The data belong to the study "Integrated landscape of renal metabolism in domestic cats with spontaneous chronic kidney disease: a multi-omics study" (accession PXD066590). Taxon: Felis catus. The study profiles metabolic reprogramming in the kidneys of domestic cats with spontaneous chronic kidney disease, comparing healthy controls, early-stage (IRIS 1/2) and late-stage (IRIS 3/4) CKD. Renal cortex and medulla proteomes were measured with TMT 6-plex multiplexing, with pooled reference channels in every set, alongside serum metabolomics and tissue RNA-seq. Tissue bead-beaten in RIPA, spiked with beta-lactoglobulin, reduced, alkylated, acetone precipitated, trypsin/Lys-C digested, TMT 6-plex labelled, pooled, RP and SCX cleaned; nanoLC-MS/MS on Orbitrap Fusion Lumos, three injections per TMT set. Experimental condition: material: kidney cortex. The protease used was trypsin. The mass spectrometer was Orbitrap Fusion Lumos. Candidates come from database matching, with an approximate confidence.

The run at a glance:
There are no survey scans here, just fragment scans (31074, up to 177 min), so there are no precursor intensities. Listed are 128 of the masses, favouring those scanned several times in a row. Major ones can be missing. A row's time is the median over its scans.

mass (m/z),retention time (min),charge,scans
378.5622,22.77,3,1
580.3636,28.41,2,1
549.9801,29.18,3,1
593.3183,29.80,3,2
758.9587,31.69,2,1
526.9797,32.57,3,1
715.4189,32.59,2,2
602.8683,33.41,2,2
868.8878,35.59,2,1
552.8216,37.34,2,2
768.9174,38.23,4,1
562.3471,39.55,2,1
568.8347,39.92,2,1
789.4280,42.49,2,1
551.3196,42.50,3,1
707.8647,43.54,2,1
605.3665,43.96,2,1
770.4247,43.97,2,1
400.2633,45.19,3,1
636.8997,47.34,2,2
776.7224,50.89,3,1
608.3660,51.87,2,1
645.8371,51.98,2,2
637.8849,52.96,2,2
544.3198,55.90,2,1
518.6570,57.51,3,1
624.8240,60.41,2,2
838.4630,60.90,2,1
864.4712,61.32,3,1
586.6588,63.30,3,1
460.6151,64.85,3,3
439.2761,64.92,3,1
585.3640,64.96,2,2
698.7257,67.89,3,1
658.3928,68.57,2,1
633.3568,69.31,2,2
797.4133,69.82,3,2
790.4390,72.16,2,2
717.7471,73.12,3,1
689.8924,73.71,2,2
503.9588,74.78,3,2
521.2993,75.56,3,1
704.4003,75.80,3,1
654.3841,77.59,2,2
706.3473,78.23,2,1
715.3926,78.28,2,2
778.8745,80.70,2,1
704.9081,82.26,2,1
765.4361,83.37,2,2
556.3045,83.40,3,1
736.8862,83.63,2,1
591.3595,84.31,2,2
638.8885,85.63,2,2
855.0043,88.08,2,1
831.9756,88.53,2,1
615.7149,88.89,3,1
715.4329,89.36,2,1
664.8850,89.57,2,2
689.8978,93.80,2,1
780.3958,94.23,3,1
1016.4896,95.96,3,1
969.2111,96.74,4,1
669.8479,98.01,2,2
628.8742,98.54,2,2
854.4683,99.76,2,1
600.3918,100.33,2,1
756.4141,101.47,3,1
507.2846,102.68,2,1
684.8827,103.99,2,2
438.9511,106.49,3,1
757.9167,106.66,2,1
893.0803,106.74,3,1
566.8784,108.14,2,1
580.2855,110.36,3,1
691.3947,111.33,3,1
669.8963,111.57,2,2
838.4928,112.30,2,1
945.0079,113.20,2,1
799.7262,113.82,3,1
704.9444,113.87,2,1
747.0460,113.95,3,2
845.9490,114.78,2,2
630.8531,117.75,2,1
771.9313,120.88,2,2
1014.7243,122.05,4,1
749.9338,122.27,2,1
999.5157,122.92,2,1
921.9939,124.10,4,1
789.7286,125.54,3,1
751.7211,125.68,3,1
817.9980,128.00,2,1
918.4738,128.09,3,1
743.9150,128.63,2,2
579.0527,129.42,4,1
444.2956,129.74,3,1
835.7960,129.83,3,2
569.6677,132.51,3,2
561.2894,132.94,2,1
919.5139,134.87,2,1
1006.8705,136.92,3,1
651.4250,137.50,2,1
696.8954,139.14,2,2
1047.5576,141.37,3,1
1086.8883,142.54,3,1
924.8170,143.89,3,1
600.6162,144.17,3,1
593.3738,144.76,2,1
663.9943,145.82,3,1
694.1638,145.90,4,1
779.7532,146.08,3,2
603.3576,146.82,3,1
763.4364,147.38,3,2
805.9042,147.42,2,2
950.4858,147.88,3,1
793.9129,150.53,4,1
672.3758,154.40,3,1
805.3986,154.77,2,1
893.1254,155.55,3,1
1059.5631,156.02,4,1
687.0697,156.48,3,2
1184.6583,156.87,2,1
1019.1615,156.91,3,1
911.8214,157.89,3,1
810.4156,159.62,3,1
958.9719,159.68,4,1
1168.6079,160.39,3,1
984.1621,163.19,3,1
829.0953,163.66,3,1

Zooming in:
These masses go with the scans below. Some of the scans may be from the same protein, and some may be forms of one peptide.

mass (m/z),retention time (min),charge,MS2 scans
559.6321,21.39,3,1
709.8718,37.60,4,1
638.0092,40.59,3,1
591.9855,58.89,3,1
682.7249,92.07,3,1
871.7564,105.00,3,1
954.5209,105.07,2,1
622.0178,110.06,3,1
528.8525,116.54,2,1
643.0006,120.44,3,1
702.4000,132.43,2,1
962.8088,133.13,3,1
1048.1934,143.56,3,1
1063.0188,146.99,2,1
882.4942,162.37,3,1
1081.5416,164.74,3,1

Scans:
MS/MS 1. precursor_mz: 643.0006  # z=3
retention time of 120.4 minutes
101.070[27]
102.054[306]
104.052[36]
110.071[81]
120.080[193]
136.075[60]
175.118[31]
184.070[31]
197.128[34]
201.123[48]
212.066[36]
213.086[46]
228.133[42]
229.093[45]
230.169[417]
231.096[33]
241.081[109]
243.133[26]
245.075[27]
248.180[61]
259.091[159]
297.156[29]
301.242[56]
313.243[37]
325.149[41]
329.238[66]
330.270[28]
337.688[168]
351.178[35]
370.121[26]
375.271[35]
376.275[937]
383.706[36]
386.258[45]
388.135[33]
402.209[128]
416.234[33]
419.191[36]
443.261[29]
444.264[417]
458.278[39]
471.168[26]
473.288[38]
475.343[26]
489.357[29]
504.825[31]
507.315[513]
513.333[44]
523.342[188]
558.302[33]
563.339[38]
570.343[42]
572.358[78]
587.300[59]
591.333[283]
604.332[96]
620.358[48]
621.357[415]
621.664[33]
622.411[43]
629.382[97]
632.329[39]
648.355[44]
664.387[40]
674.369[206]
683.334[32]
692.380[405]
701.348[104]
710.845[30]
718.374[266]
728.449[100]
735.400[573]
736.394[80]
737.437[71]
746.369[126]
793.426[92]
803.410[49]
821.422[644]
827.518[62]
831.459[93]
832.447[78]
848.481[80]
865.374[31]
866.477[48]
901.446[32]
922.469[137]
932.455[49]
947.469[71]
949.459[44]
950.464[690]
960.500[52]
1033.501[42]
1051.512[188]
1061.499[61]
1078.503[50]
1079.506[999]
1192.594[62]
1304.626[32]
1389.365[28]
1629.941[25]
Interpreted peaks:
376.275 y(1) +K(tmt)
507.315 y(2) +M
621.357 y(3) +N
735.400 y(4) +N
848.481 y(5) +I
329.238 b(1) +(tmt)-V
444.264 b(2) +D
591.333 b(3) +F
692.380 b(4) +T
821.422 b(5) +E
950.464 b(6) +E
1079.506 b(7) +E
1192.594 b(8) +I
604.332 y(3)-NH3
718.374 y(4)-NH3
831.459 y(5)-NH3
416.234 y(5)-NH3^2
960.500 y(6)-NH3
674.369 b(4)-H2O
803.410 b(5)-H2O
932.455 b(6)-H2O
1061.499 b(7)-H2O
301.242 a(1)
563.339 a(3)
664.387 a(4)
793.426 a(5)
922.469 a(6)
1051.512 a(7)
213.086 int. TE-H2O
228.133 int. IN
229.093 int. NN
231.096 int. TE
241.081 int. EE-H2O
243.133 int. EI
259.091 int. EE
370.121 int. EEE-H2O
388.135 int. EEE
102.054 imm. E
104.052 imm. M
120.080 imm. F
230.169 tag ion
Rank 1: (tmt)-VDFTEEEINNMK(tmt)
Conf.: 99%

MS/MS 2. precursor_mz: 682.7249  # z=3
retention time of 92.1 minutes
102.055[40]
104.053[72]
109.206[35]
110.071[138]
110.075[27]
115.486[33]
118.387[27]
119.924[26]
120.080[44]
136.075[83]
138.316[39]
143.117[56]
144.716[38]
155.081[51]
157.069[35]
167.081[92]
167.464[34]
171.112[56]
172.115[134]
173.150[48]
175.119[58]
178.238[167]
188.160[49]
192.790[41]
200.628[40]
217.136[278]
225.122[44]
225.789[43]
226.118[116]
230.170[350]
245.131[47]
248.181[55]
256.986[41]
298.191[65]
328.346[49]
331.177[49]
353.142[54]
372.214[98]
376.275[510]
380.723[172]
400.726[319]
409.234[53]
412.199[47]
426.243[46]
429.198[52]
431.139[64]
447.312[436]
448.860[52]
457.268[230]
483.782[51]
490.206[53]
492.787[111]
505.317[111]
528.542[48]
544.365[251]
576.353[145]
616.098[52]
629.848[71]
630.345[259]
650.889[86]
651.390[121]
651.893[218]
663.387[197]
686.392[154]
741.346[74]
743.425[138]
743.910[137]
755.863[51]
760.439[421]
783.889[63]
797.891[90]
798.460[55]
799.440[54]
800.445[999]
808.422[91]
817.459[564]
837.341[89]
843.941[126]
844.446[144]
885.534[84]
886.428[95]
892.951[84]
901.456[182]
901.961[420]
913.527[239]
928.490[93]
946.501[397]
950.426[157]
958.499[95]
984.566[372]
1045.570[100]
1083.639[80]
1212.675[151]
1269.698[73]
Interpreted peaks: nothing assigned
Rank 1: unidentified

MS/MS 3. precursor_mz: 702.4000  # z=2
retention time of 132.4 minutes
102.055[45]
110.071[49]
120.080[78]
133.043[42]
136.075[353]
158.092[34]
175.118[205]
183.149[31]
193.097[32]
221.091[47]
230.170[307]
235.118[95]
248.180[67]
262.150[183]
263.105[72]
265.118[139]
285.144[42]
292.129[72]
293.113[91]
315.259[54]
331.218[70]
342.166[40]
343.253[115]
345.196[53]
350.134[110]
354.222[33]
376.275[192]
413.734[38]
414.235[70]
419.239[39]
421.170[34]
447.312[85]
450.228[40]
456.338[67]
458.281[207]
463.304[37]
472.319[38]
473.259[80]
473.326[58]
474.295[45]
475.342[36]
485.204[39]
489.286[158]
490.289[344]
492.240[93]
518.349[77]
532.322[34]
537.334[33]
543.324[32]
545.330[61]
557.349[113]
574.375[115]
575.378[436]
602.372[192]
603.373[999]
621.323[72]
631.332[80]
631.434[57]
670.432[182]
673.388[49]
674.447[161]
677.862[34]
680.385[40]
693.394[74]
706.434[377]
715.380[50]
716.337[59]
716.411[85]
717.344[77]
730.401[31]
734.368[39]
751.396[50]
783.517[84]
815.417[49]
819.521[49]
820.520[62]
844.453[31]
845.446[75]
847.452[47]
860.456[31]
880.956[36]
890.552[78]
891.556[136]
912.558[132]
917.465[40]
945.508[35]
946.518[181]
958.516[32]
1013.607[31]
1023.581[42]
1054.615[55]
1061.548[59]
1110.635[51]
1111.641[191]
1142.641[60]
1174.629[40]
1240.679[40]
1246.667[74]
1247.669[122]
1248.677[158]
Interpreted peaks:
175.118 y(1) +R
262.150 y(2) +S
492.240 y(4) +TE
734.368 y(6) +LE
847.452 y(7) +L
946.518 y(8) +V
1061.548 y(9) +D
343.253 b(1) +(tmt)-L
458.281 b(2) +D
557.349 b(3) +V
670.432 b(4) +L
783.517 b(5) +L
912.558 b(6) +E
1013.607 b(7) +T
1142.641 b(8) +E
158.092 y(1)-NH3
717.344 y(6)-NH3
315.259 a(1)
693.394 precursor-H2O^2
102.055 imm. E
230.170 tag ion
Rank 1: (tmt)-LDVLLETESR
Conf.: 99%

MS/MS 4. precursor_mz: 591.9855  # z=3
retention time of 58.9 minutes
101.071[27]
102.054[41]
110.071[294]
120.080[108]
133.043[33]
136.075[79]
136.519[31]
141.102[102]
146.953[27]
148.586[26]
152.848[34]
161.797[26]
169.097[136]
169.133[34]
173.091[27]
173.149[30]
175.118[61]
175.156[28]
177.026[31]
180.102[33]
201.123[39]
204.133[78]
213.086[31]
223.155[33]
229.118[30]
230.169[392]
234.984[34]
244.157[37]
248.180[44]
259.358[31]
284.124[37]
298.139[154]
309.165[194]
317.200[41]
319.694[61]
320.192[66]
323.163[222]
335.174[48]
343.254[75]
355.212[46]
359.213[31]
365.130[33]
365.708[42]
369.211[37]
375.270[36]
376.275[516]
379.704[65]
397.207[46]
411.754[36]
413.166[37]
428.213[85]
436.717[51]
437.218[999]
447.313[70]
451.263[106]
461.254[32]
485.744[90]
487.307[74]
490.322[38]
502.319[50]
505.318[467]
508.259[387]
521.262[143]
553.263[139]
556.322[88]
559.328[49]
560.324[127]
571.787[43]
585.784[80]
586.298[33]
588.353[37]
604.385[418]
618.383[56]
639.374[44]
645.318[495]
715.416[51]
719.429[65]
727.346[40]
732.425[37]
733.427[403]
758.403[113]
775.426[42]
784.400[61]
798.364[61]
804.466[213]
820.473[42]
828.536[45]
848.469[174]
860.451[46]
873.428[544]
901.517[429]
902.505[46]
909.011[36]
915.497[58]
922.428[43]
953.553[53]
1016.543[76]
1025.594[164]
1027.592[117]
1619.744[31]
Interpreted peaks:
376.275 y(1) +K(tmt)
505.318 y(2) +E
604.385 y(3) +V
733.427 y(4) +E
804.466 y(5) +A
901.517 y(6) +P
451.263 y(6)^2
1016.543 y(7) +D
508.259 b(2) +(tmt)-YD
645.318 b(3) +H
323.163 b(3)^2
758.403 b(4) +L
379.704 b(4)^2
873.428 b(5) +D
437.218 b(5)^2
485.744 b(6)^2 +P
521.262 b(7)^2 +A
585.784 b(8)^2 +E
487.307 y(2)-H2O
244.157 y(2)-H2O^2
715.416 y(4)-H2O
428.213 b(5)-H2O^2
141.102 int. PA-CO
169.097 int. PA
201.123 int. LD-CO
213.086 int. DP
229.118 int. LD
284.124 int. DPA
298.139 int. PAE
397.207 int. LDPA
413.166 int. DPAE
102.054 imm. E
110.071 imm. H
136.075 imm. Y
230.169 tag ion
Rank 1: (tmt)-YDHLDPAEVEK(tmt)
Conf.: 99%

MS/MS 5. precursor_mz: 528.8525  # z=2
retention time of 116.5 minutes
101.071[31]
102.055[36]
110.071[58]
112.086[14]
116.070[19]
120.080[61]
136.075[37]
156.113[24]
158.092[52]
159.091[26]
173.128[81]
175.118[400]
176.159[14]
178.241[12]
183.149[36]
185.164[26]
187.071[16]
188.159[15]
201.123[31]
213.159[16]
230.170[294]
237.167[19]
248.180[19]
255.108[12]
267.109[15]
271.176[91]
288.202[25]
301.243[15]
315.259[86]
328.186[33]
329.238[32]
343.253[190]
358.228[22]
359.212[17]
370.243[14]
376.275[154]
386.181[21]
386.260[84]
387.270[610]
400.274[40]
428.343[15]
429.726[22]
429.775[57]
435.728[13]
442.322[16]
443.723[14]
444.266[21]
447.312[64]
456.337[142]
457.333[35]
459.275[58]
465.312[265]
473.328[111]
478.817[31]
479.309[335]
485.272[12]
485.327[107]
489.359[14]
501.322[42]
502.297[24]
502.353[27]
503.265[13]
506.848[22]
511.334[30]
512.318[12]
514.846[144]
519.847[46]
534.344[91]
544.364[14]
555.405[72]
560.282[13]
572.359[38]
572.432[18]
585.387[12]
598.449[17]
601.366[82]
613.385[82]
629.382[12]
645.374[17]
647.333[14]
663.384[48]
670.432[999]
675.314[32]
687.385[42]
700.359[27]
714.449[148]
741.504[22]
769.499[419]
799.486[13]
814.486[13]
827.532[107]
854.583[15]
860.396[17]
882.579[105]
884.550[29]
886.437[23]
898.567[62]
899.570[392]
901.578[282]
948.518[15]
Interpreted peaks:
175.118 y(1) +R
288.202 y(2) +I
387.270 y(3) +V
502.297 y(4) +D
601.366 y(5) +V
714.449 y(6) +I
343.253 b(1) +(tmt)-L
456.337 b(2) +I
555.405 b(3) +V
670.432 b(4) +D
769.499 b(5) +V
882.579 b(6) +I
158.092 y(1)-NH3
271.176 y(2)-NH3
370.243 y(3)-NH3
485.272 y(4)-NH3
315.259 a(1)
428.343 a(2)
741.504 a(5)
854.583 a(6)
519.847 precursor-H2O^2
185.164 int. IV-CO
213.159 int. IV
328.186 int. IVD
112.086 imm. R-NH3
230.170 tag ion
Rank 1: (tmt)-LIVDVIR
Conf.: 85%
Close rivals: anything else, probability 15%

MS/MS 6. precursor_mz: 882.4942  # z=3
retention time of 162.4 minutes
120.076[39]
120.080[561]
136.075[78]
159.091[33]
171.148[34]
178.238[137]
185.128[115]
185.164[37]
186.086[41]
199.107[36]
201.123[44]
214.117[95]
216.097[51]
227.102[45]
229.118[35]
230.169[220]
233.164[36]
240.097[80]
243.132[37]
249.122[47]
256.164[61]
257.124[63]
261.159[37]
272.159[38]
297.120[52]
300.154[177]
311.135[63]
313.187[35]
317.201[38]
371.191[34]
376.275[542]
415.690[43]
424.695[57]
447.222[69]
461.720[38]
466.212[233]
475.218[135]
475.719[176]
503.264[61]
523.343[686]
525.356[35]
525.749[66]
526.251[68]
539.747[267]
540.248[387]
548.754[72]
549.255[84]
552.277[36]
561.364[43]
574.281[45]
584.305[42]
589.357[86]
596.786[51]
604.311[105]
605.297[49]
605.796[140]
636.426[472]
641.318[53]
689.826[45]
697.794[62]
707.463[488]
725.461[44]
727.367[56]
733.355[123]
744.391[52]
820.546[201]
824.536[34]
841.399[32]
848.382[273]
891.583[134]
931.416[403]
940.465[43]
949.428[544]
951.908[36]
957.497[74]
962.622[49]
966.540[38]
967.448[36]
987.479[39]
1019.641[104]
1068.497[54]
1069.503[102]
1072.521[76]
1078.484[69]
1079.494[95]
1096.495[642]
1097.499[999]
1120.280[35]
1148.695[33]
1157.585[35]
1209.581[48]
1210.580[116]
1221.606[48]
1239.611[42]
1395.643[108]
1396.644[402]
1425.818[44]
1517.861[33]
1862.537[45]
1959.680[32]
Interpreted peaks:
376.275 y(1) +K(tmt)
523.343 y(2) +F
636.426 y(3) +L
707.463 y(4) +A
820.546 y(5) +L
891.583 y(6) +A
962.622 y(7) +A
1019.641 y(8) +G
214.117 b(2) +VN
744.391 b(8)
957.497 b(10) +NV
1072.521 b(11) +D
841.399 b(9)-NH3
940.465 b(10)-NH3
1239.611 b(13)-NH3
256.164 int. ALA
257.124 int. QGA
272.159 int. SAL
300.154 int. DLA
313.187 int. GAAL
371.191 int. LEQ
120.080 imm. F
230.169 tag ion
Rank 1: VNTSSALANVDLALEQGAALALFK(tmt)
Conf.: 98%

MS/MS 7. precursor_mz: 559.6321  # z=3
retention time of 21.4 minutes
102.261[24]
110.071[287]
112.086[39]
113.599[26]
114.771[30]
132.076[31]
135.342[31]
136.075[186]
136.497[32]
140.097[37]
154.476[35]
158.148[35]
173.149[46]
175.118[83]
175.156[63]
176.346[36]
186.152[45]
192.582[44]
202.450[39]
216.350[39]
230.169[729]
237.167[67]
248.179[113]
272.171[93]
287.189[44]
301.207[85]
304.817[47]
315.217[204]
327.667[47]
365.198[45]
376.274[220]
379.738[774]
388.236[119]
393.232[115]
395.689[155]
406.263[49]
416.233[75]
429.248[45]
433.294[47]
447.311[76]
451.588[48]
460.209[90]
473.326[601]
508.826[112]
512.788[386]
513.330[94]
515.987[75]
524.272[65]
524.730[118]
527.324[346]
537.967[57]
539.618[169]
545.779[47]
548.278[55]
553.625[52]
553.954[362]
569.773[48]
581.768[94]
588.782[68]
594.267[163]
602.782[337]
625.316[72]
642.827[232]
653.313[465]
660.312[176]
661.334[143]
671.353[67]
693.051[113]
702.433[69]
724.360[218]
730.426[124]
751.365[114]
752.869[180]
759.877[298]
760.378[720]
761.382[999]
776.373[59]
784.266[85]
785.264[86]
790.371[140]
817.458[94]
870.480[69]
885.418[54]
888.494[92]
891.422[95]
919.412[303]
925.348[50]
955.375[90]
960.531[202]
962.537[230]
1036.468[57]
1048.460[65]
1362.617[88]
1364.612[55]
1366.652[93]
Interpreted peaks:
376.274 y(1) +K(tmt)
473.326 y(2) +P
237.167 y(2)^2
315.217 y(3)^2 +R
379.738 y(4)^2 +E
512.788 y(6)^2 +HE
642.827 y(8)^2 +ME
393.232 b(1) +(tmt)-Y
524.272 b(2) +M
653.313 b(3) +E
790.371 b(4) +H
395.689 b(4)^2
919.412 b(5) +E
460.209 b(5)^2
1048.460 b(6) +E
524.730 b(6)^2
602.782 b(7)^2 +R
870.480 y(5)-NH3
594.267 b(7)-NH3^2
625.316 a(3)
891.422 a(5)
553.625 precursor-H2O^3
553.954 precursor-NH3^3
110.071 imm. H
112.086 imm. R-NH3
136.075 imm. Y
230.169 tag ion
Rank 1: (tmt)-YMEHEERPK(tmt)
Conf.: 99%

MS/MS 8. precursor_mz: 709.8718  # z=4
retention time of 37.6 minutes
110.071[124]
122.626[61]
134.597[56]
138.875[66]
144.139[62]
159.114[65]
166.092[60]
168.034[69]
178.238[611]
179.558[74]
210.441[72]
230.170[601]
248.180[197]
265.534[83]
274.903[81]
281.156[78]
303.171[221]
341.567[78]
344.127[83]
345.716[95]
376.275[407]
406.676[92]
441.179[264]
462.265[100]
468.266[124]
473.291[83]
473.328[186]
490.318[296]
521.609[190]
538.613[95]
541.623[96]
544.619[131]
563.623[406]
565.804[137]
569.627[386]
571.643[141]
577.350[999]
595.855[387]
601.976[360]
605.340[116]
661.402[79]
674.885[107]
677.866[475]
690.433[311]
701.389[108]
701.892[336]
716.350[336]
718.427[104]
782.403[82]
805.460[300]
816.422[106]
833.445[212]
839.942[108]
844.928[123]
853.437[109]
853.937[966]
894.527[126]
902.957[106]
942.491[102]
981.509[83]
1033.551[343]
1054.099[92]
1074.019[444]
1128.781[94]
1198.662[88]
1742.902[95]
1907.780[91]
Interpreted peaks:
376.275 y(1) +K(tmt)
490.318 y(2) +N
577.350 y(3) +S
690.433 y(4) +I
345.716 y(4)^2
805.460 y(5) +D
1033.551 y(7) +PM
565.804 y(8)^2 +P
605.340 b(3) +(tmt)-HTH
303.171 b(3)^2
833.445 b(5) +ID
595.855 b(6)^2 +K(tmt)
701.892 b(8)^2 +PD
468.266 b(8)^3
521.609 b(9)^3 +C(cam)
853.937 b(11)^2 +SG
569.627 b(11)^3
601.976 b(12)^3 +P
1074.019 b(15)^2 +PMD
716.350 b(15)^3
473.291 y(2)-NH3
816.422 b(10)-H2O^2
844.928 b(11)-H2O^2
344.127 int. PMD
441.179 int. PPMD
110.071 imm. H
230.170 tag ion
Rank 1: (tmt)-HTHIDK(tmt)PDC(cam)SGPPMDISNK(tmt)
Conf.: 99%

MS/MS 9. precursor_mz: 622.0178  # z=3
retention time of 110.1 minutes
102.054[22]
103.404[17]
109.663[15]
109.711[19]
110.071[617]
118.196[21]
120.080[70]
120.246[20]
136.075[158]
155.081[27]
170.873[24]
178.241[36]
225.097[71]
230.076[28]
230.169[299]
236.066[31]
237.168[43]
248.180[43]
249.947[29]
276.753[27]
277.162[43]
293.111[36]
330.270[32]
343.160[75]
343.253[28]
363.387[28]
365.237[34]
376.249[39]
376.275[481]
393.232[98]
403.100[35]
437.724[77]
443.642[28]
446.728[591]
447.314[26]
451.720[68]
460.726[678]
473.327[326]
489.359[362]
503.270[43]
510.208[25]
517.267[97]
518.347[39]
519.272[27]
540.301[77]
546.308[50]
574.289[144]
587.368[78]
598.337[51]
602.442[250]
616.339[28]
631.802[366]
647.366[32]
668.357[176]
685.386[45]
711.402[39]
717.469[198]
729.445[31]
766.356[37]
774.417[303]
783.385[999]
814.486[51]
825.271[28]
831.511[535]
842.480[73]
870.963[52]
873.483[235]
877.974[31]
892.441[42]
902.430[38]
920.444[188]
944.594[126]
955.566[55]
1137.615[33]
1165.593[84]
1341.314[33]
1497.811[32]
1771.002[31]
Interpreted peaks:
376.275 y(1) +K(tmt)
489.359 y(2) +I
602.442 y(3) +I
717.469 y(4) +D
831.511 y(5) +N
944.594 y(6) +I
393.232 b(1) +(tmt)-Y
540.301 b(2) +F
668.357 b(3) +Q
783.385 b(4) +D
920.444 b(5) +H
460.726 b(5)^2
517.267 b(6)^2 +I
574.289 b(7)^2 +N
631.802 b(8)^2 +D
814.486 y(5)-NH3
766.356 b(4)-NH3
902.430 b(5)-H2O
451.720 b(5)-H2O^2
365.237 a(1)
616.339 precursor-NH3^3
230.076 int. ND
343.160 int. IND
110.071 imm. H
120.080 imm. F
136.075 imm. Y
230.169 tag ion
Rank 1: (tmt)-YFQDHINDIIK(tmt)
Conf.: 99%
Probably co-isolated: (tmt)-TQSLDVYELNPK(tmt) [z=3] - y(2) 473.327, b(3) 546.308, y(3) 587.368, b(5) 774.417, b(6) 873.483, b(8) 1165.593

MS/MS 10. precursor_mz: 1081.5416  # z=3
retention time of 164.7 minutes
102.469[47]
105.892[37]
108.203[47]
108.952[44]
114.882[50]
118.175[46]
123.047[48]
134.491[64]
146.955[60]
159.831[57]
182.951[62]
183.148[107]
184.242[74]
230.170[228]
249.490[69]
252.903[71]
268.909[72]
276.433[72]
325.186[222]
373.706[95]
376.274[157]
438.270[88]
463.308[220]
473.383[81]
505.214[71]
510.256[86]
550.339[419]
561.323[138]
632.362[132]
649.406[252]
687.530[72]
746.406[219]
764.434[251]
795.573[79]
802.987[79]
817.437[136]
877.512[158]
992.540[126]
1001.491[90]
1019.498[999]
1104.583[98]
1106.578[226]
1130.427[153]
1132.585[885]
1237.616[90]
Interpreted peaks:
376.274 y(1) +K(tmt)
463.308 y(2) +S
550.339 y(3) +S
649.406 y(4) +V
764.434 y(5) +D
877.512 y(6) +L
992.540 y(7) +D
1106.578 y(8) +N
1237.616 y(9) +M
561.323 b(3) +(tmt)-LMS
632.362 b(4) +A
746.406 b(5) +N
817.437 b(6) +A
1019.498 b(8) +SD
1132.585 b(9) +L
1001.491 b(8)-H2O
1104.583 a(9)
325.186 int. PLN
438.270 int. LPLN
230.170 tag ion
Rank 1: (tmt)-LMSANASDLPLNIEC(cam)FMNDLDVSSK(tmt)
Conf.: 99%

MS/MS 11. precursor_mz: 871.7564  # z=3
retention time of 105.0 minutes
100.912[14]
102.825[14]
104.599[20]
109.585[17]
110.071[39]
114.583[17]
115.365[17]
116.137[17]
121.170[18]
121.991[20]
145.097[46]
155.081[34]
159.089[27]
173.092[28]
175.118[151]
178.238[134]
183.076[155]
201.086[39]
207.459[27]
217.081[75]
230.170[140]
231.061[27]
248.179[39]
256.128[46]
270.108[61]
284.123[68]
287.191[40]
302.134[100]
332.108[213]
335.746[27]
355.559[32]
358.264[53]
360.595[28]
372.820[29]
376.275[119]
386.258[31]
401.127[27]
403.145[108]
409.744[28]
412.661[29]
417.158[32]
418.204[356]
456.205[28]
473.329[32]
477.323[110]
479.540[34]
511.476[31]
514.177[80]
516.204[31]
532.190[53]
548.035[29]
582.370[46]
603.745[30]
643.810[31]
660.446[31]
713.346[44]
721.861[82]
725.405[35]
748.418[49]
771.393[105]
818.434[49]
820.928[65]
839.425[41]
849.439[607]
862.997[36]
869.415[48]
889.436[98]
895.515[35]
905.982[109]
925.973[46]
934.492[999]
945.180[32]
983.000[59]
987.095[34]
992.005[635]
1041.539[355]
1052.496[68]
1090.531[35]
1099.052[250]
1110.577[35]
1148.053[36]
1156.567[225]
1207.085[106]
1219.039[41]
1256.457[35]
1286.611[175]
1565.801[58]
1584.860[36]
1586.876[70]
Interpreted peaks:
175.118 y(1) +R
418.204 y(3) +NE
889.436 y(8)
1052.496 y(9) +Y
1286.611 y(11) +PH
643.810 y(11)^2
721.861 y(12)^2 +R
771.393 y(13)^2 +V
820.928 y(14)^2 +V
849.439 y(15)^2 +G
905.982 y(16)^2 +L
934.492 y(17)^2 +G
992.005 y(18)^2 +D
1041.539 y(19)^2 +V
1099.052 y(20)^2 +D
1156.567 y(21)^2 +D
1207.085 y(22)^2 +T
201.086 b(2) +(ac)-SA
302.134 b(3) +T
417.158 b(4) +D
532.190 b(5) +D
516.204 y(4)-NH3
713.346 y(12)-NH3^2
925.973 y(17)-NH3^2
983.000 y(18)-H2O^2
1090.531 y(20)-NH3^2
1148.053 y(21)-NH3^2
183.076 b(2)-H2O
284.123 b(3)-H2O
514.177 b(5)-H2O
173.092 a(2)
217.081 int. TD
231.061 int. DD
332.108 int. TDD
403.145 int. ATDD
110.071 imm. H
Rank 1: (ac)-SATDDVDGLGVVRPHYGSVLDNER
Conf.: 99%

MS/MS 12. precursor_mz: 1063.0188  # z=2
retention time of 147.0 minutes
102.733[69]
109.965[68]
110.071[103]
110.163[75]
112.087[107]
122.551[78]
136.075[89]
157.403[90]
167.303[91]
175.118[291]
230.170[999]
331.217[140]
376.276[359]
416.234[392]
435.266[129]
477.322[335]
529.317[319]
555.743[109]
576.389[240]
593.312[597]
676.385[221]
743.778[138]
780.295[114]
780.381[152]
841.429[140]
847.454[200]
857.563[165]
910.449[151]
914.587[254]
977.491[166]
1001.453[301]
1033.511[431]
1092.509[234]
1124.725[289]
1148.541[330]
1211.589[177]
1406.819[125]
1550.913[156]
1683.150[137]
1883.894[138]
Interpreted peaks:
175.118 y(1) +R
847.454 y(7)
1033.511 y(9) +GE
1148.541 y(10) +D
416.234 b(2) +(tmt)-GE
529.317 b(3) +L
676.385 b(4) +F
977.491 b(6) +WD
1092.509 b(7) +D
112.087 imm. R-NH3
230.170 tag ion
Rank 1: (tmt)-GELFWDDGESLETLER
Conf.: 90%

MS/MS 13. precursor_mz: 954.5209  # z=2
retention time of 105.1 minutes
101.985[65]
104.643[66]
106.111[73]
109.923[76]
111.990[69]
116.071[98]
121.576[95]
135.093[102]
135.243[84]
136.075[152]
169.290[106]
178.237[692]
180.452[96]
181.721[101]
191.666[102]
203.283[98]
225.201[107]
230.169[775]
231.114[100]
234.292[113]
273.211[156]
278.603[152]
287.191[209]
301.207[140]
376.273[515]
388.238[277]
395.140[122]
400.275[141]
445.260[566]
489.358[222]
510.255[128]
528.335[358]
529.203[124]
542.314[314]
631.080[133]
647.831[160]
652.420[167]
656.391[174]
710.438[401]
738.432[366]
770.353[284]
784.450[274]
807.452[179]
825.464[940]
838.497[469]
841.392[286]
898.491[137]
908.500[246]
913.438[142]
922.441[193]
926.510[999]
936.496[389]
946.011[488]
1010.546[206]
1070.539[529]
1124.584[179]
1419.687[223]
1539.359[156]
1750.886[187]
Interpreted peaks:
376.273 y(1) +K(tmt)
489.358 y(2) +L
652.420 y(3) +Y
838.497 y(4) +W
1010.546 y(6) +GD
1124.584 y(7) +N
287.191 b(1) +(tmt)-G
400.275 b(2) +L
528.335 b(3) +Q
656.391 b(4) +Q
784.450 b(5) +Q
898.491 b(6) +N
1070.539 b(8) +GD
1419.687 b(10) +WY
936.496 y(5)-NH3
946.011 precursor-NH3^2
136.075 imm. Y
230.169 tag ion
Rank 1: (tmt)-GLQQQNGDWYLK(tmt)
Conf.: 99%

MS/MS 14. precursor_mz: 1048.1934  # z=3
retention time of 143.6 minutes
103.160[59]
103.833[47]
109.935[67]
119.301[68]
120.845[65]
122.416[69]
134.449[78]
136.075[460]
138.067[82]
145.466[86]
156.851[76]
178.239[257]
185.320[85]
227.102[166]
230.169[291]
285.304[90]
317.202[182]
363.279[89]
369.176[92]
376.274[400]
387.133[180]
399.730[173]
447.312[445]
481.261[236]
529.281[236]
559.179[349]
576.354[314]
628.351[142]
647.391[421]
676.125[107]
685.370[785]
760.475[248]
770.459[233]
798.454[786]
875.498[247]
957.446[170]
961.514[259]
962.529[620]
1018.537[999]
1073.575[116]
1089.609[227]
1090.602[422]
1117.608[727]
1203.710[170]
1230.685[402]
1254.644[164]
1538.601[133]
Interpreted peaks:
376.274 y(1) +K(tmt)
447.312 y(2) +A
576.354 y(3) +E
647.391 y(4) +A
760.475 y(5) +L
875.498 y(6) +D
962.529 y(7) +S
317.202 b(1) +(tmt)-S
529.281 b(3) +PD
628.351 b(4) +V
685.370 b(5) +G
798.454 b(6) +L
961.514 b(7) +Y
1018.537 b(8) +G
1117.608 b(9) +V
1230.685 b(10) +I
1073.575 y(8)-NH3
770.459 a(6)
1089.609 a(9)
227.102 int. PE
369.176 int. PDVG
387.133 int. PEC(cam)
559.179 int. PEC(cam)GD
136.075 imm. Y
230.169 tag ion
Rank 1: (tmt)-SPDVGLYGVIPEC(cam)GDTYQSDLAEAK(tmt)
Conf.: 99%

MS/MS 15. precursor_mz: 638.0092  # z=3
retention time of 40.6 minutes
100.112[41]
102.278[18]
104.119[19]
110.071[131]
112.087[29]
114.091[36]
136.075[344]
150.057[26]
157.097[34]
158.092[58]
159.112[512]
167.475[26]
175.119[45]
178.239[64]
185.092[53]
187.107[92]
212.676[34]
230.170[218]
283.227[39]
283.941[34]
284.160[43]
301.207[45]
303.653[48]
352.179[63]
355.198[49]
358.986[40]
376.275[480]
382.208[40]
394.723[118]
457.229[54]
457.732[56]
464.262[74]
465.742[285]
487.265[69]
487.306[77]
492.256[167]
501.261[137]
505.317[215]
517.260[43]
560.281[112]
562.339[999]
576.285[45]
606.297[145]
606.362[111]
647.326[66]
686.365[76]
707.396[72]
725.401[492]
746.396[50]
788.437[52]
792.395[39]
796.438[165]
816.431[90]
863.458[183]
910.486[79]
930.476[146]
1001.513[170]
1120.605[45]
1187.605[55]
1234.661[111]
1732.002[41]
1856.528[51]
Interpreted peaks:
376.275 y(1) +K(tmt)
505.317 y(2) +E
562.339 y(3) +G
725.401 y(4) +Y
796.438 y(5) +A
910.486 y(6) +N
1234.661 y(10)
686.365 y(11)^2 +H
863.458 y(15)^2
187.107 b(2) +SV
284.160 b(3) +P
792.395 b(9)
1187.605 b(13)
487.306 y(2)-H2O
707.396 y(4)-H2O
159.112 a(2)
157.097 int. PS-CO
185.092 int. PS
355.198 int. PSVA
382.208 int. GPLN
492.256 int. PSVAH
110.071 imm. H
136.075 imm. Y
230.170 tag ion
Rank 1: SVPSVAHGGPLNAYGEK(tmt)
Conf.: 99%

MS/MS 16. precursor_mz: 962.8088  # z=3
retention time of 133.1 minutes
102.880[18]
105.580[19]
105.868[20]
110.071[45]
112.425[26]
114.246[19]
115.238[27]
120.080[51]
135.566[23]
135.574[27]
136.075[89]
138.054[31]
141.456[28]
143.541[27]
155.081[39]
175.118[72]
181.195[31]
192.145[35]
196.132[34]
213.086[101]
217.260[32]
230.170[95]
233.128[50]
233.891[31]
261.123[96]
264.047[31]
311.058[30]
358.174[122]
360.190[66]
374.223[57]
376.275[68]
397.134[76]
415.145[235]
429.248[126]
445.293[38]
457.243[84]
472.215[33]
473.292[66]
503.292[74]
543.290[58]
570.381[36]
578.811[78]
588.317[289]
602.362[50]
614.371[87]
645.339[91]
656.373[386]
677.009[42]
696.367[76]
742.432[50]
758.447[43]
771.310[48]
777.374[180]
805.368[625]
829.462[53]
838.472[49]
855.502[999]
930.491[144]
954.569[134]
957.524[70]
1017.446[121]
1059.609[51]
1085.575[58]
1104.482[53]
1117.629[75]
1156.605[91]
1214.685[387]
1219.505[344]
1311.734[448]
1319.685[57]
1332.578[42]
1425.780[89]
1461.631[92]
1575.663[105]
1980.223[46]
Interpreted peaks:
175.118 y(1) +R
503.292 y(5)
602.362 y(6) +V
758.447 y(8) +GV
855.502 y(9) +P
954.569 y(10) +V
1117.629 y(11) +Y
1214.685 y(12) +P
1311.734 y(13) +P
656.373 y(13)^2
1425.780 y(14) +N
374.223 b(2) +(tmt)-GS
473.292 b(3) +V
588.317 b(4) +D
645.339 b(5) +G
805.368 b(6) +C(cam)
1017.446 b(8) +PD
1104.482 b(9) +S
1219.505 b(10) +D
1332.578 b(11) +L
1461.631 b(12) +E
1575.663 b(13) +N
429.248 y(4)-NH3
838.472 y(9)-NH3
445.293 a(3)
777.374 a(6)
155.081 int. PG
213.086 int. PD
233.128 int. PY-CO
261.123 int. PY
358.174 int. PPY
360.190 int. PYV
415.145 int. PDSD
457.243 int. PPYV
472.215 int. NPPY
136.075 imm. Y
230.170 tag ion
Rank 1: (tmt)-GSVDGC(cam)PDSDLENPPYVPGVVGGTLR
Conf.: 99%

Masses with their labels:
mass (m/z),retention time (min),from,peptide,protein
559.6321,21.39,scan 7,(tmt)-YMEHEERPK(tmt),HSPA4L
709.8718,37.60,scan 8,(tmt)-HTHIDK(tmt)PDC(cam)SGPPMDISNK(tmt),TM9SF2
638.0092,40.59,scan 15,SVPSVAHGGPLNAYGEK(tmt),PZP
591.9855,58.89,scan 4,(tmt)-YDHLDPAEVEK(tmt),HSPA4L
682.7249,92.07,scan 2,unassigned,-
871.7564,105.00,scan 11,(ac)-SATDDVDGLGVVRPHYGSVLDNER,IQGAP1
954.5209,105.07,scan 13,(tmt)-GLQQQNGDWYLK(tmt),IQGAP1
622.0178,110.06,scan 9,(tmt)-YFQDHINDIIK(tmt),IQGAP1
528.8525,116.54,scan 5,(tmt)-LIVDVIR,IQGAP1
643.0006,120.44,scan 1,(tmt)-VDFTEEEINNMK(tmt),IQGAP1
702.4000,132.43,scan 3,(tmt)-LDVLLETESR,GAA
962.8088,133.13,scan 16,(tmt)-GSVDGC(cam)PDSDLENPPYVPGVVGGTLR,GAA
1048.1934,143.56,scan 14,(tmt)-SPDVGLYGVIPEC(cam)GDTYQSDLAEAK(tmt),IQGAP1
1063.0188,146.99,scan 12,(tmt)-GELFWDDGESLETLER,GAA
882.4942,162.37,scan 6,VNTSSALANVDLALEQGAALALFK(tmt),IQGAP1
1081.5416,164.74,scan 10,(tmt)-LMSANASDLPLNIEC(cam)FMNDLDVSSK(tmt),HSPA4L

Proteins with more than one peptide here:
- Scans 1, 5, 6, 9, 11, 13 and 14: 7 peptides of IQ motif containing GTPase activating protein 1 (IQGAP1, A0ABI7Y4J9). These scans cover residues 2-25, 175-186, 303-326, 337-348, 648-672, 831-841 and 1391-1397 of its 1657 residues.
- Scans 3, 12 and 16: 3 peptides of Lysosomal alpha-glucosidase (GAA, A0ABI7Z3L8). These scans cover residues 169-178, 528-553 and 855-870 of its 1002 residues.
- Scans 4, 7 and 10: 3 peptides of Heat shock protein family A (Hsp70) member 4 like (HSPA4L, A0ABI7XGG8). These scans cover residues 406-430, 823-831 and 857-867 of its 970 residues.